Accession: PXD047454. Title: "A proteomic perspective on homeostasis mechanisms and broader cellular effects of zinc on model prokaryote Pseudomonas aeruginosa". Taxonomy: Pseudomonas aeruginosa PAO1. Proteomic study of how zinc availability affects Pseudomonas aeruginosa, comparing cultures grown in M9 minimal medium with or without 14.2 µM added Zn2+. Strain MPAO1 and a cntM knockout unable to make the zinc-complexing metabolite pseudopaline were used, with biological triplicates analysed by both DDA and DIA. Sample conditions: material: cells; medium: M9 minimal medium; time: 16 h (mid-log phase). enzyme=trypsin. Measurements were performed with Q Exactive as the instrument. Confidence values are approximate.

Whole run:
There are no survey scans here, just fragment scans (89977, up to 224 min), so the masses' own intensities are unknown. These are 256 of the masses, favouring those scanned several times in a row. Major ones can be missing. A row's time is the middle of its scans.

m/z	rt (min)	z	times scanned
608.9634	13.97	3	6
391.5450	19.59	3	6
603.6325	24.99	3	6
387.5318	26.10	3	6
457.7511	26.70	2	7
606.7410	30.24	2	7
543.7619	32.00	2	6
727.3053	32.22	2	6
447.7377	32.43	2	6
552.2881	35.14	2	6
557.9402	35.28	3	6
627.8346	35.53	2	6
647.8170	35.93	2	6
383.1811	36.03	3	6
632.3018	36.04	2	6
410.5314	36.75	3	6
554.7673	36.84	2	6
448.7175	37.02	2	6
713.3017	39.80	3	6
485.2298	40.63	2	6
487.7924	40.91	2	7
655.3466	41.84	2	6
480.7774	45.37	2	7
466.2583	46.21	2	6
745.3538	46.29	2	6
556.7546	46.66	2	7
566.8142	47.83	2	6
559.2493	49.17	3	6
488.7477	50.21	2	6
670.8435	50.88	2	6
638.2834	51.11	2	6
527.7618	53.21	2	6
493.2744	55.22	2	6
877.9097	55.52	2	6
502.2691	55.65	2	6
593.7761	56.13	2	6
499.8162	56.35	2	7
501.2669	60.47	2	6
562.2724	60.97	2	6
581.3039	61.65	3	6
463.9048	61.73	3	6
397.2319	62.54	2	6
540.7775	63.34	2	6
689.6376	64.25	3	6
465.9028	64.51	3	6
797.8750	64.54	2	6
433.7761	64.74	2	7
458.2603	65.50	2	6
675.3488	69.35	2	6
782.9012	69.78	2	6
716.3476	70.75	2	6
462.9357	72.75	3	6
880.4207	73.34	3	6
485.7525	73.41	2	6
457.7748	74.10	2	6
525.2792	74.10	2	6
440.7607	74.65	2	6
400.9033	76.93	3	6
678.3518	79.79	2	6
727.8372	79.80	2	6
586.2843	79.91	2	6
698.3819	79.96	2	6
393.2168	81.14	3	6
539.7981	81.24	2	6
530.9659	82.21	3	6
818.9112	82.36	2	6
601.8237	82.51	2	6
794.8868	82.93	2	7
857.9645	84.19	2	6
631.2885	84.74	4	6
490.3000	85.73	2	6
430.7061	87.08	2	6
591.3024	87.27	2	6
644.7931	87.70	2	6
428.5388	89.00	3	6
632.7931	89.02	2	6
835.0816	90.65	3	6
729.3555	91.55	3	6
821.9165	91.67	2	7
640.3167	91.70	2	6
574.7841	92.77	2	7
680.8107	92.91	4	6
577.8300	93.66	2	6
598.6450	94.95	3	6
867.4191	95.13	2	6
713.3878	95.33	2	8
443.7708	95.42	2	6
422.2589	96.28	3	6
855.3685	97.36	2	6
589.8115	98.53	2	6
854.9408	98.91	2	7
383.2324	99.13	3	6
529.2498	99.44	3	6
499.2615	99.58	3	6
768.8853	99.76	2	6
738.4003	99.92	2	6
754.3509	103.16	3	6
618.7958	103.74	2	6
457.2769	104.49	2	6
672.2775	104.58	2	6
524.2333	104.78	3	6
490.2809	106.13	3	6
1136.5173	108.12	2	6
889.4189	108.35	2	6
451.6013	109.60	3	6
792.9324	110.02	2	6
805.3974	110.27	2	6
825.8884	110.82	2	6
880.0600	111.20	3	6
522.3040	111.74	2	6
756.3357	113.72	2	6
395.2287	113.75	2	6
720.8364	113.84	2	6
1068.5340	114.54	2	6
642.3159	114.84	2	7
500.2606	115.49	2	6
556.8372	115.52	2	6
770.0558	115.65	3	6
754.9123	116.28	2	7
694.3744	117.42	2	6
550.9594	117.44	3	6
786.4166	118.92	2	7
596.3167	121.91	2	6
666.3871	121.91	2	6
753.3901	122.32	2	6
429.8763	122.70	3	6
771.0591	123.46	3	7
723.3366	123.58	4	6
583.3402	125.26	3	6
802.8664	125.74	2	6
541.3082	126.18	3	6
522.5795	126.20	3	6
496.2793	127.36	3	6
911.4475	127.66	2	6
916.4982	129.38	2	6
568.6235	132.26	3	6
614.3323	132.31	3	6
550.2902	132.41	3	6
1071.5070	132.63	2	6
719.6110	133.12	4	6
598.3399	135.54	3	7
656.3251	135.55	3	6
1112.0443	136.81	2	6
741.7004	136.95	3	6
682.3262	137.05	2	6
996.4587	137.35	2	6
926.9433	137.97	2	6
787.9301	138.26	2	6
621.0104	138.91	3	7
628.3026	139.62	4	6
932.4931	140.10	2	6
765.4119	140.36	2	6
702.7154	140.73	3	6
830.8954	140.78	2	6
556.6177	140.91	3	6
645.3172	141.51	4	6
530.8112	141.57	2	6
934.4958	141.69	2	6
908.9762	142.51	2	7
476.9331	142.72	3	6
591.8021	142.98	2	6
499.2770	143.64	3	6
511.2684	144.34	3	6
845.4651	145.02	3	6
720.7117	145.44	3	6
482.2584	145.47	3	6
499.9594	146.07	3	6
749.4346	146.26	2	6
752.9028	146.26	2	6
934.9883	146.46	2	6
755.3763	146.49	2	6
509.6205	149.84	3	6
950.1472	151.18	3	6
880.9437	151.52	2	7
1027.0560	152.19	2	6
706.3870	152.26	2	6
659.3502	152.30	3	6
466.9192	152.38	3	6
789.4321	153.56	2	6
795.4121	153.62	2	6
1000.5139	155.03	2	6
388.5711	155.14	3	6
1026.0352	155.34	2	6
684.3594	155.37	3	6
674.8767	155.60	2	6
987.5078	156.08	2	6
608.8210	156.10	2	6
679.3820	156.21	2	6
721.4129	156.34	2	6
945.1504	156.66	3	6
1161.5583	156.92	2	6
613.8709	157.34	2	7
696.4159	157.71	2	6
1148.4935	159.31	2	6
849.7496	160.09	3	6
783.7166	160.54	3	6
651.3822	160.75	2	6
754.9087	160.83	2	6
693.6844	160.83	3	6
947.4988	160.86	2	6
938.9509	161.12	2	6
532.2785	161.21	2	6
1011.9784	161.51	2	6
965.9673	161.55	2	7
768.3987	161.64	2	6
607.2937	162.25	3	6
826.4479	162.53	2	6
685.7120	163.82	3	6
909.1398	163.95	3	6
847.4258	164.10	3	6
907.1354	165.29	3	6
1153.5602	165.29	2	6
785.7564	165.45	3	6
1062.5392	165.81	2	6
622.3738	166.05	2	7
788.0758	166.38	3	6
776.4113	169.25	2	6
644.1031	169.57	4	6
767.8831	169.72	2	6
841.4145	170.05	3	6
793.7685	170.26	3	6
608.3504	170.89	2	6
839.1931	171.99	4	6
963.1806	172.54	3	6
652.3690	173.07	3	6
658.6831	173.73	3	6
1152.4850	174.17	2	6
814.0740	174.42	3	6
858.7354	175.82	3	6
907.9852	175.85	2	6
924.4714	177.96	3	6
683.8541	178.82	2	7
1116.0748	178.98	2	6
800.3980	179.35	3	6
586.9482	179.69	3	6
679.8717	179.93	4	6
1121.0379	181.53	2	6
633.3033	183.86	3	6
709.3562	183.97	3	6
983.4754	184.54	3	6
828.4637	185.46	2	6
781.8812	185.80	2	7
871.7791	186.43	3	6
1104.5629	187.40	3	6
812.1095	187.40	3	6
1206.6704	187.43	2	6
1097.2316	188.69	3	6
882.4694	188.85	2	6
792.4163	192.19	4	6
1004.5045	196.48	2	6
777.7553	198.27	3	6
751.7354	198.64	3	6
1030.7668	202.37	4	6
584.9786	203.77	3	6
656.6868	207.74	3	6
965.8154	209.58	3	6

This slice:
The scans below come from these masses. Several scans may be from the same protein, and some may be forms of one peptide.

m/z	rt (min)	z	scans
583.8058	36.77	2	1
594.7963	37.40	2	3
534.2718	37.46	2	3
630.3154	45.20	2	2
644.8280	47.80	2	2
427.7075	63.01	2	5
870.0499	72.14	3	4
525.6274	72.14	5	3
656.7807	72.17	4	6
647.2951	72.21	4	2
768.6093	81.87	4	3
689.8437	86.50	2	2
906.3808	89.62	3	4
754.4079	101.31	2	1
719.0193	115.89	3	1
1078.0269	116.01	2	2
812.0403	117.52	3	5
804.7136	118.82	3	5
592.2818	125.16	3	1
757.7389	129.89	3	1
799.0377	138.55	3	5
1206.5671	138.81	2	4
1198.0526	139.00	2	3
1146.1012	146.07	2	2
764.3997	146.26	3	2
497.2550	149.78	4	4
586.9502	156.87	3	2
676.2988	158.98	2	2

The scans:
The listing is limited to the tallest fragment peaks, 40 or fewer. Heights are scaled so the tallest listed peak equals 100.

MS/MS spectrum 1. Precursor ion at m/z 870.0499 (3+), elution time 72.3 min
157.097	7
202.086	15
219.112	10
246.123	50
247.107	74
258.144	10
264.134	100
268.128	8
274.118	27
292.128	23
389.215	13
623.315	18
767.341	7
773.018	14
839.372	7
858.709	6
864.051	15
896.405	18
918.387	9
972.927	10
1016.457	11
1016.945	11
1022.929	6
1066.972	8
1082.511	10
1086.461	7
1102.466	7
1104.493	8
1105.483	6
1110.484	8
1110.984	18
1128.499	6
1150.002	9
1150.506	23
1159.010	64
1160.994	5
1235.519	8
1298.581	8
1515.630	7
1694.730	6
Assignment: QYPSTSTTVEGHTDSVGTDAYNQK with a sodium ion in place of a proton (+21.982 Da); the site is not settled
Estimated confidence: possible
Source protein: Outer membrane porin F (oprF, P13794), if the peptide is right
Explained peaks:
157.097	7 int(VG)
202.086	15 ?
219.112	10 ?
246.123	50 ?
247.107	74 ?
258.144	10 y_2-NH3
264.134	100 a_2
268.128	8 y_4-NH3 2+
274.118	27 b_2-H2O
292.128	23 b_2
389.215	13 y_3
623.315	18 y_5
767.341	7 ?
773.018	14 ?
839.372	7 ?
858.709	6 ?
864.051	15 precursor-H2O 3+
896.405	18 y_8
918.387	9 ?
972.927	10 y_18 2+
1016.457	11 y_19 2+
1016.945	11 ?
1022.929	6 ?
1066.972	8 y_20 2+
1082.511	10 y_10
1086.461	7 ?
1102.466	7 ?
1104.493	8 ?
1105.483	6 ?
1110.484	8 b_21 2+
1110.984	18 b_21 2+ iso1
1128.499	6 ?
1150.002	9 y_22-H2O 2+
1150.506	23 y_22-NH3 2+
1159.010	64 y_22 2+
1160.994	5 ?
1235.519	8 ?
1298.581	8 ?
1515.630	7 ?
1694.730	6 b_16-H2O

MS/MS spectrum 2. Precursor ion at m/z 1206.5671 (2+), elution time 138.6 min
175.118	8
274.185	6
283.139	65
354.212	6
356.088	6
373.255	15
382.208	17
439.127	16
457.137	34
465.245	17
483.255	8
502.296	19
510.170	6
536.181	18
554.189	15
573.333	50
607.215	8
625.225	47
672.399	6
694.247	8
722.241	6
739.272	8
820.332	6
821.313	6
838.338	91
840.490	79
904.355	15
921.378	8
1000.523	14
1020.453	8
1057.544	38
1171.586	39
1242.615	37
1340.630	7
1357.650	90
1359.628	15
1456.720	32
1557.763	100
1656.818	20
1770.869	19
Assignment: C[Carbamidomethyl]PDTPANVTVDANGC[Carbamidomethyl]PAVAEVVR
Estimated confidence: confident
Source protein: Outer membrane porin F (oprF, P13794)
Explained peaks:
175.118	8 y_1
274.185	6 y_2
283.139	65 int(PAN)
354.212	6 ?
356.088	6 ?
373.255	15 y_3
382.208	17 int(PANV)
439.127	16 ?
457.137	34 ?
465.245	17 ?
483.255	8 int(PANVT)
502.296	19 y_4
510.170	6 ?
536.181	18 ?
554.189	15 ?
573.333	50 y_5
607.215	8 ?
625.225	47 ?
672.399	6 y_6
694.247	8 ?
722.241	6 ?
739.272	8 b_7-NH3
820.332	6 ?
821.313	6 ?
838.338	91 b_8-NH3
840.490	79 y_8
904.355	15 ?
921.378	8 ?
1000.523	14 y_9
1020.453	8 ?
1057.544	38 y_10
1171.586	39 y_11
1242.615	37 y_12
1340.630	7 y_13-NH3
1357.650	90 y_13
1359.628	15 ?
1456.720	32 y_14
1557.763	100 y_15
1656.818	20 y_16
1770.869	19 y_17

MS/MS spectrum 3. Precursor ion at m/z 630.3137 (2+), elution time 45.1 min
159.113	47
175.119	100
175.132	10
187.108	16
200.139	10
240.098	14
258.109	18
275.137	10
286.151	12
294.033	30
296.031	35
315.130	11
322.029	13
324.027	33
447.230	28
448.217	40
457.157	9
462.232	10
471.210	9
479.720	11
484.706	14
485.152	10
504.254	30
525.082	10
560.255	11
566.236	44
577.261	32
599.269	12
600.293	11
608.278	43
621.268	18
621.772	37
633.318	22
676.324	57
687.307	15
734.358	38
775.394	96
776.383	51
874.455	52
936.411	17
Assignment: AGEQVVVEGTDR
Estimated confidence: confident
Source protein: Methionine--tRNA ligase (metG, A0A3M5D7V4)
Explained peaks:
159.113	47 ?
175.119	100 y_1
175.132	10 ?
187.108	16 ?
200.139	10 ?
240.098	14 b_3-H2O
258.109	18 b_3
275.137	10 ?
286.151	12 ?
294.033	30 ?
296.031	35 ?
315.130	11 int(GEQ)
322.029	13 ?
324.027	33 ?
447.230	28 ?
448.217	40 y_4
457.157	9 ?
462.232	10 ?
471.210	9 ?
479.720	11 ?
484.706	14 ?
485.152	10 ?
504.254	30 ?
525.082	10 ?
560.255	11 ?
566.236	44 ?
577.261	32 y_5
599.269	12 ?
600.293	11 ?
608.278	43 ?
621.268	18 ?
621.772	37 ?
633.318	22 ?
676.324	57 y_6
687.307	15 ?
734.358	38 ?
775.394	96 y_7
776.383	51 ?
874.455	52 y_8
936.411	17 ?

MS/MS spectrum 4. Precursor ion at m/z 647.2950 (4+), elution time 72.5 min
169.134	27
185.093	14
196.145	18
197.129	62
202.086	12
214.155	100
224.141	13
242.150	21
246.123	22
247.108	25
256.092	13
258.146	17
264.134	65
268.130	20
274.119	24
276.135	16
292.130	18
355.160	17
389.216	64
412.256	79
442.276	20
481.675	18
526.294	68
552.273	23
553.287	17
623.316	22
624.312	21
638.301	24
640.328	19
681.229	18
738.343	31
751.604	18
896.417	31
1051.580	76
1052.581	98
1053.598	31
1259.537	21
Assignment: QYPSTSTTVEGHTDSVGTDAYNQK
Estimated confidence: probable
Source protein: Outer membrane porin F (oprF, P13794)
Explained peaks:
169.134	27 ?
185.093	14 ?
196.145	18 ?
197.129	62 ?
202.086	12 ?
214.155	100 ?
224.141	13 ?
242.150	21 ?
246.123	22 ?
247.108	25 ?
256.092	13 ?
258.146	17 y_2-NH3
264.134	65 a_2
268.130	20 y_4-NH3 2+
274.119	24 b_2-H2O
276.135	16 ?
292.130	18 b_2
355.160	17 ?
389.216	64 y_3
412.256	79 ?
442.276	20 ?
481.675	18 ?
526.294	68 ?
552.273	23 y_4
553.287	17 ?
623.316	22 y_5
624.312	21 ?
638.301	24 ?
640.328	19 ?
681.229	18 ?
738.343	31 y_6
751.604	18 ?
896.417	31 y_8
1051.580	76 ?
1052.581	98 ?
1053.598	31 ?
1259.537	21 ?

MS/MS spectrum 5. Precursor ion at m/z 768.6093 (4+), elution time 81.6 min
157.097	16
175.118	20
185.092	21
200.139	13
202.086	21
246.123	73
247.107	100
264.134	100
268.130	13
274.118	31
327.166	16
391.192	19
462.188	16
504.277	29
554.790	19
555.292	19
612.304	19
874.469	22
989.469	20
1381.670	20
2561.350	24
Assignment: QYPSTSTTVEGHTDSVGTDAYNQKLSER
Estimated confidence: probable
Source protein: Outer membrane porin F (oprF, P13794)
Explained peaks:
157.097	16 int(VG)
175.118	20 y_1
185.092	21 int(PS)
200.139	13 ?
202.086	21 ?
246.123	73 ?
247.107	100 ?
264.134	100 a_2
268.130	13 ?
274.118	31 b_2-H2O
327.166	16 ?
391.192	19 y_3
462.188	16 ?
504.277	29 y_4
554.790	19 y_9 2+
555.292	19 y_9 2+ iso1
612.304	19 y_10 2+
874.469	22 y_7
989.469	20 y_18 2+
1381.670	20 y_12
2561.350	24 ?

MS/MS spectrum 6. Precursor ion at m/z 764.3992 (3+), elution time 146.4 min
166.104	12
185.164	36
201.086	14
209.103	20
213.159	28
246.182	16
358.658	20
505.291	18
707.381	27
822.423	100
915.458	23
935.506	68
Assignment: VLAEGTLTTLDNQIDTTTGTVK
Estimated confidence: probable
Source protein: Methionine--tRNA ligase (metG, A0A3M5D7V4)
Explained peaks:
166.104	12 ?
185.164	36 a_2
201.086	14 int(AE)
209.103	20 ?
213.159	28 b_2
246.182	16 y_2
358.658	20 ?
505.291	18 y_5
707.381	27 y_7
822.423	100 y_8
915.458	23 ?
935.506	68 y_9

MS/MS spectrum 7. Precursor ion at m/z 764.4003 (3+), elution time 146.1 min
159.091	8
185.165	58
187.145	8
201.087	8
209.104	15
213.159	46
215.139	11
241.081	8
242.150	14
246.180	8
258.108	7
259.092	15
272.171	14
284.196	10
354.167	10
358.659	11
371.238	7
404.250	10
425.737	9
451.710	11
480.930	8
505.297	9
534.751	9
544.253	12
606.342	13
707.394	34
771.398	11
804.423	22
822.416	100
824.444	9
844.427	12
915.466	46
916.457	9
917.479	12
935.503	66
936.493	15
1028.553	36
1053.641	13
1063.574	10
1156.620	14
The same precursor as scan 6 and at about the same time. Shared peaks include that scan's b_2, y_2, y_5, y_7, y_8 and y_9.
Assignment: VLAEGTLTTLDNQIDTTTGTVK
Estimated confidence: confident
Source protein: Methionine--tRNA ligase (metG, A0A3M5D7V4)
Explained peaks:
159.091	8 ?
185.165	58 a_2
187.145	8 int(TL-CO)
201.087	8 int(AE)
209.104	15 ?
213.159	46 b_2
215.139	11 int(TL)
241.081	8 ?
242.150	14 int(QI)
246.180	8 y_2
258.108	7 int(AEG)
259.092	15 ?
272.171	14 ?
284.196	10 b_3
354.167	10 ?
358.659	11 ?
371.238	7 ?
404.250	10 y_4
425.737	9 ?
451.710	11 ?
480.930	8 ?
505.297	9 y_5
534.751	9 ?
544.253	12 ?
606.342	13 y_6
707.394	34 y_7
771.398	11 ?
804.423	22 ?
822.416	100 y_8
824.444	9 ?
844.427	12 ?
915.466	46 ?
916.457	9 ?
917.479	12 ?
935.503	66 y_9
936.493	15 ?
1028.553	36 ?
1053.641	13 ?
1063.574	10 ?
1156.620	14 ?
Probable second peptide in the scan: EELQLANVMEVPR (2+, m/z 764.39): b_2 (259.092), y_2 (272.171), y_3 (371.238), y_7 (844.427), y_8 (915.466), y_9 (1028.553), y_10 (1156.620)

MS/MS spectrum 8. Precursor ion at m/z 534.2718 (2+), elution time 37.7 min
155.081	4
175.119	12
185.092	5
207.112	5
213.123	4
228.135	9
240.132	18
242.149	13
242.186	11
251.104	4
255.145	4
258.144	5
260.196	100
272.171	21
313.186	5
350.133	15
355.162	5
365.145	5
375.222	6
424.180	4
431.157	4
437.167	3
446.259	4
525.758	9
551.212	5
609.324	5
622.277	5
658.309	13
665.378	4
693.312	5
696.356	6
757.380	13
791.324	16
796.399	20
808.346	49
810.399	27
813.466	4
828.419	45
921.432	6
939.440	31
Assignment: KENSYADIK
Estimated confidence: confident
Source protein: Outer membrane porin F (oprF, P13794)
Explained peaks:
155.081	4 ?
175.119	12 ?
185.092	5 ?
207.112	5 ?
213.123	4 ?
228.135	9 ?
240.132	18 b_2-H2O
242.149	13 ?
242.186	11 y_2-H2O
251.104	4 int(SY)
255.145	4 ?
258.144	5 b_2
260.196	100 y_2
272.171	21 ?
313.186	5 ?
350.133	15 int(YAD)
355.162	5 b_3-NH3
365.145	5 int(NSY)
375.222	6 y_3
424.180	4 ?
431.157	4 ?
437.167	3 int(SYAD)
446.259	4 y_4
525.758	9 precursor-NH3 2+
551.212	5 ?
609.324	5 y_5
622.277	5 b_5
658.309	13 ?
665.378	4 ?
693.312	5 b_6
696.356	6 y_6
757.380	13 ?
791.324	16 b_7-NH3
796.399	20 ?
808.346	49 b_7
810.399	27 y_7
813.466	4 ?
828.419	45 ?
921.432	6 b_8
939.440	31 y_8

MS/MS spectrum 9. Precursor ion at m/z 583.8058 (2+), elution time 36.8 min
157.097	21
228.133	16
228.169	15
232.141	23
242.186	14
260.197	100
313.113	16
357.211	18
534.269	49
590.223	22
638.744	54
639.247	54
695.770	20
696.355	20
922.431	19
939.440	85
Relative to scan 8, this peptide measures about 99.07 Da heavier. The peaks in common include scan 8's y_2, y_6 and y_8. Moved by the same mass: scan 8's b_2 to 357.211 (b_3 here).
Assignment: VKENSYADIK
Estimated confidence: confident
Source protein: Outer membrane porin F (oprF, P13794)
Explained peaks:
157.097	21 ?
228.133	16 ?
228.169	15 b_2
232.141	23 ?
242.186	14 y_2-H2O
260.197	100 y_2
313.113	16 ?
357.211	18 b_3
534.269	49 y_9 2+
590.223	22 ?
638.744	54 ?
639.247	54 ?
695.770	20 ?
696.355	20 y_6
922.431	19 ?
939.440	85 y_8

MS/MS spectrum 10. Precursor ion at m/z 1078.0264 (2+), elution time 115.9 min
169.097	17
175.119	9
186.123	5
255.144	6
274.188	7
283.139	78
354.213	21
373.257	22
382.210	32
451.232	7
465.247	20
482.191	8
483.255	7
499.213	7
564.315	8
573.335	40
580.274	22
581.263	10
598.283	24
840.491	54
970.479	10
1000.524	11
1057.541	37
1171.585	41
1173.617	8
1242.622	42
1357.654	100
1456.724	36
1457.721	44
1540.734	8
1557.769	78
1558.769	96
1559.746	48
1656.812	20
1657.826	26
Against scan 2, the neutral mass is about 257.08 Da lighter. Recurring here: that scan's y_8, y_9, y_10, y_11, y_12, y_13, y_14 and y_15.
Assignment: DTPANVTVDANGC[Carbamidomethyl]PAVAEVVR
Estimated confidence: confident
Source protein: Outer membrane porin F (oprF, P13794)
Explained peaks:
169.097	17 int(PA)
175.119	9 y_1
186.123	5 ?
255.144	6 ?
274.188	7 y_2
283.139	78 int(PAN)
354.213	21 ?
373.257	22 y_3
382.210	32 int(PANV)
451.232	7 ?
465.247	20 ?
482.191	8 b_5-NH3
483.255	7 int(PANVT)
499.213	7 b_5
564.315	8 ?
573.335	40 y_5
580.274	22 b_6-H2O
581.263	10 b_6-NH3
598.283	24 b_6
840.491	54 y_8
970.479	10 ?
1000.524	11 y_9
1057.541	37 y_10
1171.585	41 y_11
1173.617	8 ?
1242.622	42 y_12
1357.654	100 y_13
1456.724	36 y_14
1457.721	44 y_14 iso1
1540.734	8 y_15-NH3
1557.769	78 y_15
1558.769	96 y_15 iso1
1559.746	48 ?
1656.812	20 ?
1657.826	26 ?

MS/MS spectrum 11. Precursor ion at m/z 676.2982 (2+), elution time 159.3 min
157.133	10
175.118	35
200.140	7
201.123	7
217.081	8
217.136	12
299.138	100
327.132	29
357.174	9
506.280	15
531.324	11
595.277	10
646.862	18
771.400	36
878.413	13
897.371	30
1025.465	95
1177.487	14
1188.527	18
Assignment: YYFTENFFAK, carrying a sodium ion in place of a proton (+21.982 Da) at an undetermined site
Estimated confidence: possible
Source protein: Outer membrane porin F (oprF, P13794), if the peptide is right
Explained peaks:
157.133	10 ?
175.118	35 ?
200.140	7 y_2-H2O
201.123	7 y_2-NH3
217.081	8 ?
217.136	12 ?
299.138	100 a_2
327.132	29 b_2
357.174	9 ?
506.280	15 ?
531.324	11 ?
595.277	10 ?
646.862	18 ?
771.400	36 ?
878.413	13 y_7
897.371	30 ?
1025.465	95 y_8
1177.487	14 ?
1188.527	18 y_9

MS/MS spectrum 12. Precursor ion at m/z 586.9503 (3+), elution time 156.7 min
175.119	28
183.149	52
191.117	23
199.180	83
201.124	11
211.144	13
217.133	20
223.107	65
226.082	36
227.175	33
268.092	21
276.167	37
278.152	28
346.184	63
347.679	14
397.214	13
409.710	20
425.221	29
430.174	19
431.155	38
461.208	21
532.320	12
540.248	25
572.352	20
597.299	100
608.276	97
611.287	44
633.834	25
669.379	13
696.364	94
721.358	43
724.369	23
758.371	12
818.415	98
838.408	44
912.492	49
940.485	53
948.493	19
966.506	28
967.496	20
Assignment: ENSYADIKNLADFMK
Estimated confidence: confident
Source protein: Outer membrane porin F (oprF, P13794)
Explained peaks:
175.119	28 ?
183.149	52 ?
191.117	23 ?
199.180	83 ?
201.124	11 ?
211.144	13 ?
217.133	20 ?
223.107	65 ?
226.082	36 b_2-H2O
227.175	33 ?
268.092	21 ?
276.167	37 ?
278.152	28 y_2
346.184	63 ?
347.679	14 ?
397.214	13 ?
409.710	20 ?
425.221	29 y_3
430.174	19 ?
431.155	38 ?
461.208	21 ?
532.320	12 ?
540.248	25 y_4
572.352	20 ?
597.299	100 ?
608.276	97 ?
611.287	44 y_5
633.834	25 ?
669.379	13 ?
696.364	94 ?
721.358	43 ?
724.369	23 y_6
758.371	12 y_13 2+
818.415	98 ?
838.408	44 y_7
912.492	49 ?
940.485	53 ?
948.493	19 y_8-H2O
966.506	28 y_8
967.496	20 ?
Probable second peptide in the scan: LDRPDVPFPLFDNGR (3+, m/z 586.64): y_1 (175.119), y_3 (346.184), y_4 (461.208), b_5 (597.299), y_5 (608.276), b_6 (696.364), y_6 (721.358), y_7 (818.415), b_8 (940.485)

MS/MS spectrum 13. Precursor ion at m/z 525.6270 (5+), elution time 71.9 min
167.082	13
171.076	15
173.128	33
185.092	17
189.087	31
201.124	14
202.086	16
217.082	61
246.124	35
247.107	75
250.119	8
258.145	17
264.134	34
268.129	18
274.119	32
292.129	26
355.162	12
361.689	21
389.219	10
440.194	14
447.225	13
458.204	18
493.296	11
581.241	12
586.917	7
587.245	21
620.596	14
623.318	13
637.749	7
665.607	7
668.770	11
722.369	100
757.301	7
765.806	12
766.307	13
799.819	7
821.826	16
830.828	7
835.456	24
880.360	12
Assignment: QYPSTSTTVEGHTDSVGTDAYNQK with a calcium ion in place of two protons (+37.947 Da) (unlocalised)
Estimated confidence: possible
Source protein: Outer membrane porin F (oprF, P13794), if the peptide is right
Explained peaks:
167.082	13 ?
171.076	15 ?
173.128	33 ?
185.092	17 ?
189.087	31 ?
201.124	14 ?
202.086	16 ?
217.082	61 ?
246.124	35 ?
247.107	75 ?
250.119	8 ?
258.145	17 y_2-NH3
264.134	34 a_2
268.129	18 y_4-NH3 2+
274.119	32 b_2-H2O
292.129	26 b_2
355.162	12 ?
361.689	21 ?
389.219	10 y_3
440.194	14 ?
447.225	13 ?
458.204	18 b_4-H2O
493.296	11 ?
581.241	12 ?
586.917	7 y_16 3+
587.245	21 ?
620.596	14 y_17 3+
623.318	13 y_5
637.749	7 ?
665.607	7 ?
668.770	11 y_12 2+
722.369	100 ?
757.301	7 y_14-NH3 2+
765.806	12 y_14 2+
766.307	13 y_14 2+ iso1
799.819	7 ?
821.826	16 y_15-NH3 2+
830.828	7 ?
835.456	24 ?
880.360	12 ?

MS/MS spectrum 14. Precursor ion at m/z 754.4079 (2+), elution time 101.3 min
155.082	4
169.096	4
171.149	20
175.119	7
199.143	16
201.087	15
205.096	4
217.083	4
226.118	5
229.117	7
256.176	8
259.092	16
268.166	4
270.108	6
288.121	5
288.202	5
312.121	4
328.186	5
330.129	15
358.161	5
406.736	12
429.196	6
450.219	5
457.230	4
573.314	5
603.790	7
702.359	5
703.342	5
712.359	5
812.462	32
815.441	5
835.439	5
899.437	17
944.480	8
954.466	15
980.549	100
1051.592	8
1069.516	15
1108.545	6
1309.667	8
Assignment: VVEEAPAPGLGAELR
Estimated confidence: confident
Source protein: Biotin carboxylase (liuD, Q9I299)
Explained peaks:
155.082	4 int(PG)
169.096	4 int(AP)
171.149	20 a_2
175.119	7 y_1
199.143	16 b_2
201.087	15 int(EA)
205.096	4 ?
217.083	4 ?
226.118	5 int(APG)
229.117	7 int(VE)
256.176	8 ?
259.092	16 int(EE)
268.166	4 int(PGL)
270.108	6 ?
288.121	5 ?
288.202	5 y_2
312.121	4 int(EEA-H2O)
328.186	5 b_3
330.129	15 int(EEA)
358.161	5 int(VEE)
406.736	12 y_8 2+
429.196	6 int(VEEA)
450.219	5 ?
457.230	4 b_4
573.314	5 ?
603.790	7 ?
702.359	5 ?
703.342	5 ?
712.359	5 ?
812.462	32 y_8
815.441	5 ?
835.439	5 ?
899.437	17 ?
944.480	8 ?
954.466	15 ?
980.549	100 y_10
1051.592	8 y_11
1069.516	15 ?
1108.545	6 ?
1309.667	8 y_13

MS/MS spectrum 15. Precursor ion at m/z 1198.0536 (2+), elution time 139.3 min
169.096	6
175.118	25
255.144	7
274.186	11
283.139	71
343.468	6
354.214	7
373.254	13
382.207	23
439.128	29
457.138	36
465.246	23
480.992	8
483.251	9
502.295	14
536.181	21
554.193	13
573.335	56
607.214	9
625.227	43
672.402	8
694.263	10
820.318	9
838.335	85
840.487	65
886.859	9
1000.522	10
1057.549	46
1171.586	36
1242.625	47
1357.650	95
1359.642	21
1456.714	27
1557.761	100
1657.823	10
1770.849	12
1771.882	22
Compared with scan 2, the neutral mass is about 17.03 Da lighter. Shared peaks include that scan's y_8, y_9, y_10, y_11, y_12, y_13, y_14 and y_15.
Assignment: C[Pyro-carbamidomethyl]PDTPANVTVDANGC[Carbamidomethyl]PAVAEVVR
Estimated confidence: likely
Source protein: Outer membrane porin F (oprF, P13794), if the peptide is right
Explained peaks:
169.096	6 int(PA)
175.118	25 y_1
255.144	7 ?
274.186	11 y_2
283.139	71 int(PAN)
343.468	6 ?
354.214	7 ?
373.254	13 y_3
382.207	23 int(PANV)
439.128	29 b_4-H2O
457.138	36 b_4
465.246	23 ?
480.992	8 ?
483.251	9 int(PANVT)
502.295	14 y_4
536.181	21 b_5-H2O
554.193	13 b_5
573.335	56 y_5
607.214	9 b_6-H2O
625.227	43 b_6
672.402	8 y_6
694.263	10 ?
820.318	9 b_8-H2O
838.335	85 b_8
840.487	65 y_8
886.859	9 ?
1000.522	10 y_9
1057.549	46 y_10
1171.586	36 y_11
1242.625	47 y_12
1357.650	95 y_13
1359.642	21 ?
1456.714	27 y_14
1557.761	100 y_15
1657.823	10 ?
1770.849	12 ?
1771.882	22 ?

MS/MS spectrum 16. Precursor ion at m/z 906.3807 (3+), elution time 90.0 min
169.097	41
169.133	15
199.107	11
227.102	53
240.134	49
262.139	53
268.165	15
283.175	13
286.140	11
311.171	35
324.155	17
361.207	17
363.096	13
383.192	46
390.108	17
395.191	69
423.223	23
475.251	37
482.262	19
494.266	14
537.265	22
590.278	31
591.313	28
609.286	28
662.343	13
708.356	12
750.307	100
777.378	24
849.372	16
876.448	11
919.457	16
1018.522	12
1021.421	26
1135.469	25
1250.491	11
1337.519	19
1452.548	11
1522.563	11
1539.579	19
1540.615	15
Assignment: AAPAPEPVADVC[Carbamidomethyl]SDSDNDGVC[Carbamidomethyl]DNVDK
Estimated confidence: confident
Source protein: Outer membrane porin F (oprF, P13794)
Explained peaks:
169.097	41 int(AP)
169.133	15 ?
199.107	11 int(PE-CO)
227.102	53 int(PE)
240.134	49 b_3
262.139	53 y_2
268.165	15 int(PVA)
283.175	13 a_4
286.140	11 int(VAD)
311.171	35 b_4
324.155	17 int(PEP)
361.207	17 y_3
363.096	13 int(C[Carbamidomethyl]SD)
383.192	46 int(PVAD)
390.108	17 int(C[Carbamidomethyl]DN)
395.191	69 int(PAPE)
423.223	23 int(PEPV)
475.251	37 y_4
482.262	19 int(PVADV)
494.266	14 ?
537.265	22 b_6
590.278	31 y_5
591.313	28 int(PAPEPV)
609.286	28 int(PEPVAD)
662.343	13 ?
708.356	12 ?
750.307	100 y_6
777.378	24 ?
849.372	16 y_7
876.448	11 ?
919.457	16 b_10
1018.522	12 b_11
1021.421	26 y_9
1135.469	25 y_10
1250.491	11 y_11
1337.519	19 y_12
1452.548	11 y_13
1522.563	11 y_14-NH3
1539.579	19 y_14
1540.615	15 ?

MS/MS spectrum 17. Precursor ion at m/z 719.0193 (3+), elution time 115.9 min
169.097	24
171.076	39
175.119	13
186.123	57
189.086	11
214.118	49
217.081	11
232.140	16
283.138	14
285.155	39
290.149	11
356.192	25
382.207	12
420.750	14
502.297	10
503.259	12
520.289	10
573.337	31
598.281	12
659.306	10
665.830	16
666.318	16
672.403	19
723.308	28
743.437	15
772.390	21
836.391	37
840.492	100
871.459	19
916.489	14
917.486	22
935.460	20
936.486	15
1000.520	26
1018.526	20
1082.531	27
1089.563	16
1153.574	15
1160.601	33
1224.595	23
Same neutral mass as scan 10, at another charge and at about the same time. Shared peaks include scan 10's b_6, y_1, y_5, y_8 and y_9.
Assignment: DTPANVTVDANGC[Carbamidomethyl]PAVAEVVR
Estimated confidence: probable
Source protein: Outer membrane porin F (oprF, P13794)
Explained peaks:
169.097	24 ?
171.076	39 ?
175.119	13 y_1
186.123	57 ?
189.086	11 a_2
214.118	49 ?
217.081	11 b_2
232.140	16 ?
283.138	14 int(PAN)
285.155	39 int(ANV)
290.149	11 ?
356.192	25 ?
382.207	12 int(PANV)
420.750	14 y_8 2+
502.297	10 y_4
503.259	12 ?
520.289	10 ?
573.337	31 y_5
598.281	12 b_6
659.306	10 ?
665.830	16 ?
666.318	16 ?
672.403	19 y_6
723.308	28 ?
743.437	15 y_7
772.390	21 ?
836.391	37 ?
840.492	100 y_8
871.459	19 ?
916.489	14 ?
917.486	22 ?
935.460	20 ?
936.486	15 ?
1000.520	26 y_9
1018.526	20 ?
1082.531	27 ?
1089.563	16 ?
1153.574	15 y_11-H2O
1160.601	33 ?
1224.595	23 ?

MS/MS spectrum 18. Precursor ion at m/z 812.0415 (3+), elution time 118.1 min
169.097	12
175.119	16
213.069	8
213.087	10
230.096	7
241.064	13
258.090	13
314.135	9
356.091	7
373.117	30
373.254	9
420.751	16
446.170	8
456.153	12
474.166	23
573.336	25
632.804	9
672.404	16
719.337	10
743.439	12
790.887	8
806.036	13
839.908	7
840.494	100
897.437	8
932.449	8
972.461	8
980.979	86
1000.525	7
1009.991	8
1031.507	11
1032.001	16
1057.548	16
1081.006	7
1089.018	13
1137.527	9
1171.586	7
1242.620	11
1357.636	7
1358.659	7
Relative to scan 2, this peptide measures about 21.98 Da heavier. Recurring here: that scan's y_3, y_5, y_6, y_8, y_9, y_10, y_11 and y_12.
Assignment: C[Carbamidomethyl]PDTPANVTVDANGC[Carbamidomethyl]PAVAEVVR plus a sodium ion in place of a proton (+21.982 Da), site not determined
Estimated confidence: probable
Source protein: Outer membrane porin F (oprF, P13794)
Explained peaks:
169.097	12 int(PA)
175.119	16 y_1
213.069	8 ?
213.087	10 int(PD)
230.096	7 a_2
241.064	13 ?
258.090	13 b_2
314.135	9 int(PDT)
356.091	7 ?
373.117	30 b_3
373.254	9 y_3
420.751	16 y_8 2+
446.170	8 a_4
456.153	12 b_4-H2O
474.166	23 b_4
573.336	25 y_5
632.804	9 ?
672.404	16 y_6
719.337	10 ?
743.439	12 y_7
790.887	8 ?
806.036	13 precursor-H2O 3+
839.908	7 y_16 2+
840.494	100 y_8
897.437	8 ?
932.449	8 y_18 2+
972.461	8 y_19-NH3 2+
980.979	86 y_19 2+
1000.525	7 y_9
1009.991	8 ?
1031.507	11 y_20 2+
1032.001	16 y_20 2+ iso1
1057.548	16 y_10
1081.006	7 ?
1089.018	13 y_21 2+
1137.527	9 ?
1171.586	7 y_11
1242.620	11 y_12
1357.636	7 ?
1358.659	7 ?

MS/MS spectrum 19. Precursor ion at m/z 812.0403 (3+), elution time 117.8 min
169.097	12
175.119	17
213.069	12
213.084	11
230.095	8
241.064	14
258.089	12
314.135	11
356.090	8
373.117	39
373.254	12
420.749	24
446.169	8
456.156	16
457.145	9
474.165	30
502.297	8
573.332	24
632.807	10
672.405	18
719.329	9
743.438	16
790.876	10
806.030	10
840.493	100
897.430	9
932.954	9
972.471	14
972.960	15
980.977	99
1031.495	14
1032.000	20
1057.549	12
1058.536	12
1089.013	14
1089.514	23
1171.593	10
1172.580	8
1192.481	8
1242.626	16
Same precursor as scan 18 and at about the same time. Shared peaks include that scan's y_8, y_8 2+, y_10, y_11, y_12, y_19 2+, y_20 2+ and y_21 2+.
Assignment: C[Carbamidomethyl]PDTPANVTVDANGC[Carbamidomethyl]PAVAEVVR with a sodium ion in place of a proton (+21.982 Da) (unlocalised)
Estimated confidence: probable
Source protein: Outer membrane porin F (oprF, P13794)
Explained peaks:
169.097	12 int(PA)
175.119	17 y_1
213.069	12 ?
213.084	11 ?
230.095	8 a_2
241.064	14 ?
258.089	12 b_2
314.135	11 int(PDT)
356.090	8 ?
373.117	39 b_3
373.254	12 y_3
420.749	24 y_8 2+
446.169	8 a_4
456.156	16 b_4-H2O
457.145	9 ?
474.165	30 b_4
502.297	8 y_4
573.332	24 y_5
632.807	10 ?
672.405	18 y_6
719.329	9 ?
743.438	16 y_7
790.876	10 ?
806.030	10 precursor-H2O 3+
840.493	100 y_8
897.430	9 ?
932.954	9 ?
972.471	14 y_19-NH3 2+
972.960	15 ?
980.977	99 y_19 2+
1031.495	14 y_20 2+
1032.000	20 y_20 2+ iso1
1057.549	12 y_10
1058.536	12 ?
1089.013	14 y_21 2+
1089.514	23 y_21 2+ iso1
1171.593	10 y_11
1172.580	8 ?
1192.481	8 b_11
1242.626	16 y_12

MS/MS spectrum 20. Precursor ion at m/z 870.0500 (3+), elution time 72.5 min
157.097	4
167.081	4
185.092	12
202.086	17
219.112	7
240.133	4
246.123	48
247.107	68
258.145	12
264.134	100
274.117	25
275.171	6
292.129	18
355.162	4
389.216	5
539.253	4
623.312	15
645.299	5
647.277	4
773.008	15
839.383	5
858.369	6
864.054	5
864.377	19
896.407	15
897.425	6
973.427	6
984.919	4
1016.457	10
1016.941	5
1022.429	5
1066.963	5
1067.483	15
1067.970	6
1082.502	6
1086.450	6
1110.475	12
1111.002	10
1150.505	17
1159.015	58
Assignment: QYPSTSTTVEGHTDSVGTDAYNQK and a sodium ion in place of a proton (+21.982 Da), position not fixed by the fragments
Estimated confidence: possible
Source protein: Outer membrane porin F (oprF, P13794), if the peptide is right
Explained peaks:
157.097	4 int(VG)
167.081	4 int(PS-H2O)
185.092	12 int(PS)
202.086	17 ?
219.112	7 ?
240.133	4 ?
246.123	48 ?
247.107	68 ?
258.145	12 y_2-NH3
264.134	100 a_2
274.117	25 b_2-H2O
275.171	6 y_2
292.129	18 b_2
355.162	4 ?
389.216	5 y_3
539.253	4 ?
623.312	15 y_5
645.299	5 ?
647.277	4 b_6-NH3
773.008	15 y_22 3+
839.383	5 y_7
858.369	6 ?
864.054	5 precursor-H2O 3+
864.377	19 precursor-NH3 3+
896.407	15 y_8
897.425	6 ?
973.427	6 ?
984.919	4 b_19-NH3 2+
1016.457	10 y_19 2+
1016.941	5 ?
1022.429	5 ?
1066.963	5 y_20 2+
1067.483	15 ?
1067.970	6 ?
1082.502	6 y_10
1086.450	6 ?
1110.475	12 b_21 2+
1111.002	10 ?
1150.505	17 y_22-NH3 2+
1159.015	58 y_22 2+

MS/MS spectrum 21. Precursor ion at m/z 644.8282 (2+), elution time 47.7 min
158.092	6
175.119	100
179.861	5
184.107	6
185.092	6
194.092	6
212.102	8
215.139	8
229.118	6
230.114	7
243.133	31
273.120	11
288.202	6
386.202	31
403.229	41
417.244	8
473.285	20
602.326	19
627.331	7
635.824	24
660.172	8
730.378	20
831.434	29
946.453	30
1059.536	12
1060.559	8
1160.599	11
Assignment: QTLDTQEAQVR
Estimated confidence: confident
Source protein: Methionine--tRNA ligase (metG, A0A3M5D7V4)
Explained peaks:
158.092	6 y_1-NH3
175.119	100 y_1
179.861	5 ?
184.107	6 ?
185.092	6 ?
194.092	6 ?
212.102	8 b_2-H2O
215.139	8 int(TL)
229.118	6 int(LD)
230.114	7 b_2
243.133	31 ?
273.120	11 ?
288.202	6 ?
386.202	31 ?
403.229	41 ?
417.244	8 ?
473.285	20 y_4
602.326	19 y_5
627.331	7 ?
635.824	24 precursor-H2O 2+
660.172	8 ?
730.378	20 y_6
831.434	29 y_7
946.453	30 y_8
1059.536	12 y_9
1060.559	8 ?
1160.599	11 y_10

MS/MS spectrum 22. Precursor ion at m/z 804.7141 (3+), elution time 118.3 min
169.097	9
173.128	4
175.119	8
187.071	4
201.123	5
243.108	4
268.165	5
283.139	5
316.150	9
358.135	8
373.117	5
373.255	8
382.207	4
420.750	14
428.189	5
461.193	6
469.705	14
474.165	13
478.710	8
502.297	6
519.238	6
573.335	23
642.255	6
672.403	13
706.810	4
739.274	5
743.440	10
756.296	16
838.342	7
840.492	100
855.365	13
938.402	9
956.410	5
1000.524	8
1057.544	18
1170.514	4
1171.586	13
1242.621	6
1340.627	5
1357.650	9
Same neutral mass as scan 2, at another charge, but 20 min earlier. The peaks in common include that scan's y_5, y_6, y_8, y_9, y_10, y_11, y_12 and y_13.
Assignment: C[Carbamidomethyl]PDTPANVTVDANGC[Carbamidomethyl]PAVAEVVR
Estimated confidence: confident
Source protein: Outer membrane porin F (oprF, P13794)
Explained peaks:
169.097	9 int(PA)
173.128	4 int(VT-CO)
175.119	8 y_1
187.071	4 int(DA)
201.123	5 int(VT)
243.108	4 int(ANG)
268.165	5 int(PAV)
283.139	5 int(PAN)
316.150	9 int(TVD)
358.135	8 int(DANG)
373.117	5 b_3
373.255	8 y_3
382.207	4 int(PANV)
420.750	14 y_8 2+
428.189	5 ?
461.193	6 ?
469.705	14 ?
474.165	13 b_4
478.710	8 ?
502.297	6 y_4
519.238	6 ?
573.335	23 y_5
642.255	6 b_6
672.403	13 y_6
706.810	4 ?
739.274	5 b_7-NH3
743.440	10 y_7
756.296	16 b_7
838.342	7 b_8-NH3
840.492	100 y_8
855.365	13 b_8
938.402	9 b_9-H2O
956.410	5 b_9
1000.524	8 y_9
1057.544	18 y_10
1170.514	4 b_11
1171.586	13 y_11
1242.621	6 y_12
1340.627	5 y_13-NH3
1357.650	9 y_13

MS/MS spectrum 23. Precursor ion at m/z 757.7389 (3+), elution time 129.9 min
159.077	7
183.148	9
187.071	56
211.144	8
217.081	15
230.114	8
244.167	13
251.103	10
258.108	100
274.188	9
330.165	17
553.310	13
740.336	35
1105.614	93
Assignment: GEALPLTQEQVPLNGHAIEVR
Estimated confidence: possible
Source protein: Biotin carboxylase (liuD, Q9I299), if the peptide is right
Explained peaks:
159.077	7 a_2
183.148	9 int(LP-CO)
187.071	56 b_2
211.144	8 int(LP)
217.081	15 ?
230.114	8 a_3
244.167	13 ?
251.103	10 ?
258.108	100 b_3
274.188	9 y_2
330.165	17 ?
553.310	13 y_10 2+
740.336	35 ?
1105.614	93 y_10

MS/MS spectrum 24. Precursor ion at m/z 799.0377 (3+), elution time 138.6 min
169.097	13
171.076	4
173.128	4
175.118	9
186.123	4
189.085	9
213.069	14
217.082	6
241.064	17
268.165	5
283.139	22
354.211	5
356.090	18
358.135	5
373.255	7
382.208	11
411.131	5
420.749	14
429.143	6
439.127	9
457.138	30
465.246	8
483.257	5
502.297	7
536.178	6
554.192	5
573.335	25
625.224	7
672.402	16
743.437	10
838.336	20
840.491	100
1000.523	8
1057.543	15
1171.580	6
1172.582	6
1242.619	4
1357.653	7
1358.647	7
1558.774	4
Relative to scan 2, this peptide measures about 17.03 Da lighter. Shared peaks include that scan's y_5, y_6, y_8, y_9, y_10, y_11, y_12 and y_13.
Assignment: C[Pyro-carbamidomethyl]PDTPANVTVDANGC[Carbamidomethyl]PAVAEVVR
Estimated confidence: likely
Source protein: Outer membrane porin F (oprF, P13794), if the peptide is right
Explained peaks:
169.097	13 int(PA)
171.076	4 ?
173.128	4 ?
175.118	9 y_1
186.123	4 ?
189.085	9 int(DT-CO)
213.069	14 a_2
217.082	6 int(DT)
241.064	17 b_2
268.165	5 int(PAV)
283.139	22 int(PAN)
354.211	5 ?
356.090	18 b_3
358.135	5 int(DANG)
373.255	7 y_3
382.208	11 int(PANV)
411.131	5 ?
420.749	14 y_8 2+
429.143	6 a_4
439.127	9 b_4-H2O
457.138	30 b_4
465.246	8 ?
483.257	5 int(PANVT)
502.297	7 y_4
536.178	6 b_5-H2O
554.192	5 b_5
573.335	25 y_5
625.224	7 b_6
672.402	16 y_6
743.437	10 y_7
838.336	20 b_8
840.491	100 y_8
1000.523	8 y_9
1057.543	15 y_10
1171.580	6 y_11
1172.582	6 y_11 iso1
1242.619	4 y_12
1357.653	7 y_13
1358.647	7 y_13 iso1
1558.774	4 ?

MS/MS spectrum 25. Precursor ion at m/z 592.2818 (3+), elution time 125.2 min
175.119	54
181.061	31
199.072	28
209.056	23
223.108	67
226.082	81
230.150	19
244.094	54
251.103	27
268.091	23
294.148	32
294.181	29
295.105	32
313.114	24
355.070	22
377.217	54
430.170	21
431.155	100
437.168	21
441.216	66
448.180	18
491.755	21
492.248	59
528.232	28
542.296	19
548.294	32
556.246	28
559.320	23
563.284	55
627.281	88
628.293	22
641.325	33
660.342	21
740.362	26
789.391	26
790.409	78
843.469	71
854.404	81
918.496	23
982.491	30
Relative to scan 12, the neutral mass is about 15.99 Da heavier. Shifted by that mass: scan 12's y_2 to 294.148, y_3 to 441.216, y_4 to 556.246, y_5 to 627.281, y_6 to 740.362.
Assignment: ENSYADIKNLADFM[Oxidation]K
Estimated confidence: confident
Source protein: Outer membrane porin F (oprF, P13794)
Explained peaks:
175.119	54 ?
181.061	31 ?
199.072	28 ?
209.056	23 ?
223.108	67 ?
226.082	81 b_2-H2O
230.150	19 y_2-CH4SO
244.094	54 b_2
251.103	27 ?
268.091	23 ?
294.148	32 y_2
294.181	29 ?
295.105	32 ?
313.114	24 b_3-H2O
355.070	22 ?
377.217	54 y_3-CH4SO
430.170	21 ?
431.155	100 ?
437.168	21 int(SYAD)
441.216	66 y_3
448.180	18 ?
491.755	21 y_8 2+
492.248	59 y_4-CH4SO
528.232	28 ?
542.296	19 ?
548.294	32 y_9 2+
556.246	28 y_4
559.320	23 ?
563.284	55 y_5-CH4SO
627.281	88 y_5
628.293	22 ?
641.325	33 y_11 2+
660.342	21 ?
740.362	26 y_6
789.391	26 ?
790.409	78 y_7-CH4SO
843.469	71 ?
854.404	81 y_7
918.496	23 y_8-CH4SO
982.491	30 y_8

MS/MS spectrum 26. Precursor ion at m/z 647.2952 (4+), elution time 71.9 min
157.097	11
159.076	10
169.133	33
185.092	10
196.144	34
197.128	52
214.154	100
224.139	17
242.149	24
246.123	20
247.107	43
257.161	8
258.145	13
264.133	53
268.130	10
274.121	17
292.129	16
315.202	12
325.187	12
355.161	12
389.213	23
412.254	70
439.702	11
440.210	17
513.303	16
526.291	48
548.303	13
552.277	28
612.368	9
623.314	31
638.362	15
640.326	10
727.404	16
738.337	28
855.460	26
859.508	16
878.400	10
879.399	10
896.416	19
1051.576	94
The same precursor as scan 4. Shared peaks include scan 4's b_2, y_3, y_4, y_5, y_6 and y_8.
Assignment: QYPSTSTTVEGHTDSVGTDAYNQK
Estimated confidence: probable
Source protein: Outer membrane porin F (oprF, P13794)
Explained peaks:
157.097	11 ?
159.076	10 ?
169.133	33 ?
185.092	10 ?
196.144	34 ?
197.128	52 ?
214.154	100 ?
224.139	17 ?
242.149	24 ?
246.123	20 ?
247.107	43 ?
257.161	8 y_2-H2O
258.145	13 y_2-NH3
264.133	53 a_2
268.130	10 y_4-NH3 2+
274.121	17 b_2-H2O
292.129	16 b_2
315.202	12 ?
325.187	12 ?
355.161	12 ?
389.213	23 y_3
412.254	70 ?
439.702	11 y_8-H2O 2+
440.210	17 ?
513.303	16 ?
526.291	48 ?
548.303	13 ?
552.277	28 y_4
612.368	9 ?
623.314	31 y_5
638.362	15 ?
640.326	10 ?
727.404	16 ?
738.337	28 y_6
855.460	26 ?
859.508	16 ?
878.400	10 y_8-H2O
879.399	10 y_8-H2O iso1
896.416	19 y_8
1051.576	94 ?
Probable second peptide in the scan: QIPVQDVTPPAK (2+, m/z 646.86): b_2 (242.149), y_3 (315.202), y_4 (412.254), y_5 (513.303), y_6 (612.368), y_8 (855.460), y_10 (1051.576)

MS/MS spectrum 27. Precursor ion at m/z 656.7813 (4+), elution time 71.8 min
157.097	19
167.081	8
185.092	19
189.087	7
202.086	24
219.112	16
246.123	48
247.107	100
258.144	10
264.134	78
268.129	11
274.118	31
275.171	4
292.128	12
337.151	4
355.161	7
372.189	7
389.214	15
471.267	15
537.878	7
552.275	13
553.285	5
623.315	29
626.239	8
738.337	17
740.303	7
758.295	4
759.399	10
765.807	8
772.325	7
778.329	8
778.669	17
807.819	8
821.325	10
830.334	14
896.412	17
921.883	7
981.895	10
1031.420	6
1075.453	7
Assignment: QYPSTSTTVEGHTDSVGTDAYNQK with a calcium ion in place of two protons (+37.947 Da); the site is not settled
Estimated confidence: possible
Source protein: Outer membrane porin F (oprF, P13794), if the peptide is right
Explained peaks:
157.097	19 int(VG)
167.081	8 int(PS-H2O)
185.092	19 int(PS)
189.087	7 int(ST)
202.086	24 ?
219.112	16 ?
246.123	48 ?
247.107	100 ?
258.144	10 y_2-NH3
264.134	78 a_2
268.129	11 y_4-NH3 2+
274.118	31 b_2-H2O
275.171	4 y_2
292.128	12 b_2
337.151	4 ?
355.161	7 ?
372.189	7 y_3-NH3
389.214	15 y_3
471.267	15 ?
537.878	7 ?
552.275	13 y_4
553.285	5 ?
623.315	29 y_5
626.239	8 ?
738.337	17 y_6
740.303	7 ?
758.295	4 ?
759.399	10 ?
765.807	8 y_14 2+
772.325	7 ?
778.329	8 y_22 3+
778.669	17 y_22 3+ iso1
807.819	8 ?
821.325	10 y_15-H2O 2+
830.334	14 y_15 2+
896.412	17 y_8
921.883	7 y_17-NH3 2+
981.895	10 ?
1031.420	6 ?
1075.453	7 ?

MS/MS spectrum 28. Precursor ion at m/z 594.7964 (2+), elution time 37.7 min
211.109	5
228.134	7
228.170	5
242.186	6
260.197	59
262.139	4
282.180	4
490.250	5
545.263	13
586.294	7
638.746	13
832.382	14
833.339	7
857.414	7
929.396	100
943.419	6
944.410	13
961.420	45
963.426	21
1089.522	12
Assignment: VKENSYADIK, carrying a sodium ion in place of a proton (+21.982 Da) at an undetermined site
Estimated confidence: possible
Source protein: Outer membrane porin F (oprF, P13794), if the peptide is right
Explained peaks:
211.109	5 ?
228.134	7 ?
228.170	5 b_2
242.186	6 y_2-H2O
260.197	59 y_2
262.139	4 ?
282.180	4 ?
490.250	5 ?
545.263	13 y_9 2+
586.294	7 ?
638.746	13 ?
832.382	14 y_7
833.339	7 ?
857.414	7 ?
929.396	100 b_8
943.419	6 y_8-H2O
944.410	13 ?
961.420	45 y_8
963.426	21 ?
1089.522	12 y_9

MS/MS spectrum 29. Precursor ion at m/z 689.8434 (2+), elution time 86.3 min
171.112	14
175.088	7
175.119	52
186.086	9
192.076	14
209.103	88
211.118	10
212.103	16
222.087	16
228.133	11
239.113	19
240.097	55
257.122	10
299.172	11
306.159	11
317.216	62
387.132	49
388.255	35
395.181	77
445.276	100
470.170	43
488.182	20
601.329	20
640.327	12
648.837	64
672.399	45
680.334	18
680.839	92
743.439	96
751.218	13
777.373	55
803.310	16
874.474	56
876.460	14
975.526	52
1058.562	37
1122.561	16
Assignment: QQM[Oxidation]TMANIGAGLK
Estimated confidence: confident
Source protein: Outer membrane porin F (oprF, P13794)
Explained peaks:
171.112	14 int(IG)
175.088	7 ?
175.119	52 ?
186.086	9 int(AN)
192.076	14 ?
209.103	88 ?
211.118	10 ?
212.103	16 ?
222.087	16 ?
228.133	11 int(NI)
239.113	19 b_2-H2O
240.097	55 b_2-NH3
257.122	10 b_2
299.172	11 int(ANI)
306.159	11 ?
317.216	62 y_3
387.132	49 b_3-NH3
388.255	35 y_4
395.181	77 ?
445.276	100 y_5
470.170	43 ?
488.182	20 b_4-NH3
601.329	20 ?
640.327	12 ?
648.837	64 ?
672.399	45 y_7
680.334	18 ?
680.839	92 precursor-H2O 2+
743.439	96 y_8
751.218	13 ?
777.373	55 ?
803.310	16 b_7-H2O
874.474	56 y_9
876.460	14 ?
975.526	52 y_10
1058.562	37 y_11-CH4SO
1122.561	16 y_11

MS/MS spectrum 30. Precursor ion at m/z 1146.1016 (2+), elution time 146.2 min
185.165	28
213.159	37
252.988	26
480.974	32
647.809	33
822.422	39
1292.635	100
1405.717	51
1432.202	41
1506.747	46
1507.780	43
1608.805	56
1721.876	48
Assignment: VLAEGTLTTLDNQIDTTTGTVK
Estimated confidence: possible
Source protein: Methionine--tRNA ligase (metG, A0A3M5D7V4), if the peptide is right
Explained peaks:
185.165	28 a_2
213.159	37 b_2
252.988	26 ?
480.974	32 ?
647.809	33 ?
822.422	39 y_8
1292.635	100 y_12
1405.717	51 y_13
1432.202	41 ?
1506.747	46 ?
1507.780	43 ?
1608.805	56 ?
1721.876	48 ?

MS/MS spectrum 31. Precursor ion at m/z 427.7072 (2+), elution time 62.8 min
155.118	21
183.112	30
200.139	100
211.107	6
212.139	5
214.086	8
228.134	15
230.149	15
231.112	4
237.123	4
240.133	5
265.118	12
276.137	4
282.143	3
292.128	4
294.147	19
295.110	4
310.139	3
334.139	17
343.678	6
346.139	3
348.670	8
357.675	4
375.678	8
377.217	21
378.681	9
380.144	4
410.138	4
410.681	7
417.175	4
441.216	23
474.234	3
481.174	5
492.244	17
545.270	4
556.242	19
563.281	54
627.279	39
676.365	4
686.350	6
Compared with scan 25, this peptide measures about 920.42 Da lighter. Shared peaks include that scan's y_2, y_3, y_4 and y_5.
Assignment: NLADFM[Oxidation]K
Estimated confidence: confident
Source protein: Outer membrane porin F (oprF, P13794)
Explained peaks:
155.118	21 ?
183.112	30 ?
200.139	100 a_2
211.107	6 b_2-NH3
212.139	5 ?
214.086	8 ?
228.134	15 b_2
230.149	15 y_2-CH4SO
231.112	4 ?
237.123	4 ?
240.133	5 ?
265.118	12 ?
276.137	4 y_2-H2O
282.143	3 b_3-NH3
292.128	4 ?
294.147	19 y_2
295.110	4 int(FM[Oxidation])
310.139	3 ?
334.139	17 int(ADF)
343.678	6 ?
346.139	3 ?
348.670	8 ?
357.675	4 ?
375.678	8 ?
377.217	21 y_3-CH4SO
378.681	9 ?
380.144	4 ?
410.138	4 int(DFM[Oxidation])
410.681	7 ?
417.175	4 ?
441.216	23 y_3
474.234	3 ?
481.174	5 int(ADFM[Oxidation])
492.244	17 y_4-CH4SO
545.270	4 ?
556.242	19 y_4
563.281	54 y_5-CH4SO
627.279	39 y_5
676.365	4 y_6-CH4SO
686.350	6 ?

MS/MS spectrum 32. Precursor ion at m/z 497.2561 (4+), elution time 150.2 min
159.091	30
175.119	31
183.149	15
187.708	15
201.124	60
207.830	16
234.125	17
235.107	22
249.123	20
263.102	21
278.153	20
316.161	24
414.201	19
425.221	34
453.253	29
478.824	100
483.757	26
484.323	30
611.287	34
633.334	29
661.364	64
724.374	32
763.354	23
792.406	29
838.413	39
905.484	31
Compared with scan 12, this peptide measures about 227.17 Da heavier. Shared peaks include scan 12's y_2, y_3, y_5, y_6 and y_7.
Assignment: VKENSYADIKNLADFMK
Estimated confidence: probable
Source protein: Outer membrane porin F (oprF, P13794)
Explained peaks:
159.091	30 ?
175.119	31 ?
183.149	15 ?
187.708	15 ?
201.124	60 ?
207.830	16 ?
234.125	17 ?
235.107	22 ?
249.123	20 ?
263.102	21 ?
278.153	20 y_2
316.161	24 ?
414.201	19 int(NLAD)
425.221	34 y_3
453.253	29 ?
478.824	100 ?
483.757	26 y_8 2+
484.323	30 ?
611.287	34 y_5
633.334	29 y_11 2+
661.364	64 ?
724.374	32 y_6
763.354	23 ?
792.406	29 ?
838.413	39 y_7
905.484	31 ?

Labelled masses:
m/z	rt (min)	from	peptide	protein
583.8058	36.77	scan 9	VKENSYADIK	oprF
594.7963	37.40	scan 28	VKENSYADIK with a sodium ion in place of a proton (+21.982 Da) (unlocalised) (only a guess)	oprF, if the peptide is right
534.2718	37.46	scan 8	KENSYADIK	oprF
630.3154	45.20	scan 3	AGEQVVVEGTDR	metG
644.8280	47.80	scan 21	QTLDTQEAQVR	metG
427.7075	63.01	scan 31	NLADFM[Oxidation]K	oprF
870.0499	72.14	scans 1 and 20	QYPSTSTTVEGHTDSVGTDAYNQK with a sodium ion in place of a proton (+21.982 Da) (unlocalised) (only a guess)	oprF, if the peptide is right
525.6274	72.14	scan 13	QYPSTSTTVEGHTDSVGTDAYNQK and a calcium ion in place of two protons (+37.947 Da), position not fixed by the fragments (only a guess)	oprF, if the peptide is right
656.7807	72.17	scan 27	QYPSTSTTVEGHTDSVGTDAYNQK and a calcium ion in place of two protons (+37.947 Da), position not fixed by the fragments (only a guess)	oprF, if the peptide is right
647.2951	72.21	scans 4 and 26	QYPSTSTTVEGHTDSVGTDAYNQK	oprF
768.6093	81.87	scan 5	QYPSTSTTVEGHTDSVGTDAYNQKLSER	oprF
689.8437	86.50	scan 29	QQM[Oxidation]TMANIGAGLK	oprF
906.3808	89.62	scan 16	AAPAPEPVADVC[Carbamidomethyl]SDSDNDGVC[Carbamidomethyl]DNVDK	oprF
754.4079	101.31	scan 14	VVEEAPAPGLGAELR	liuD
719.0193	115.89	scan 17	DTPANVTVDANGC[Carbamidomethyl]PAVAEVVR	oprF
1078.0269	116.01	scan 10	DTPANVTVDANGC[Carbamidomethyl]PAVAEVVR	oprF
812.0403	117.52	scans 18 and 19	C[Carbamidomethyl]PDTPANVTVDANGC[Carbamidomethyl]PAVAEVVR and a sodium ion in place of a proton (+21.982 Da), position not fixed by the fragments	oprF
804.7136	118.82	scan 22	C[Carbamidomethyl]PDTPANVTVDANGC[Carbamidomethyl]PAVAEVVR	oprF
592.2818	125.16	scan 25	ENSYADIKNLADFM[Oxidation]K	oprF
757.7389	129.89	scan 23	GEALPLTQEQVPLNGHAIEVR (uncertain)	liuD, if the peptide is right
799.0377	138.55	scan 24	C[Pyro-carbamidomethyl]PDTPANVTVDANGC[Carbamidomethyl]PAVAEVVR (uncertain)	oprF, if the peptide is right
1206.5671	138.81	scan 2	C[Carbamidomethyl]PDTPANVTVDANGC[Carbamidomethyl]PAVAEVVR	oprF
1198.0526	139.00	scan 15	C[Pyro-carbamidomethyl]PDTPANVTVDANGC[Carbamidomethyl]PAVAEVVR (uncertain)	oprF, if the peptide is right
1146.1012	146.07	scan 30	VLAEGTLTTLDNQIDTTTGTVK (uncertain)	metG, if the peptide is right
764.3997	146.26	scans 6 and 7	VLAEGTLTTLDNQIDTTTGTVK	metG
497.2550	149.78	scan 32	VKENSYADIKNLADFMK	oprF
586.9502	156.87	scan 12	ENSYADIKNLADFMK	oprF
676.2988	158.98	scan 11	YYFTENFFAK, carrying a sodium ion in place of a proton (+21.982 Da) at an undetermined site (only a guess)	oprF, if the peptide is right

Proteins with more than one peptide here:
- Scans 2, 4, 5, 8, 9, 10, 12, 16, 17, 18, 19, 22, 25, 26, 29, 31 and 32: 11 peptides of Outer membrane porin F (oprF, P13794). These scans cover residues 132-144, 189-237 and 251-295 of its 350 residues. Scans 1, 11, 13, 15, 20, 24, 27 and 28 may belong here too.
- Scans 3, 6, 7 and 21: 3 peptides of Methionine--tRNA ligase (metG, A0A3M5D7V4). These scans cover residues 627-637, 734-755 and 834-845 of its 888 residues. Scan 30 may belong here too.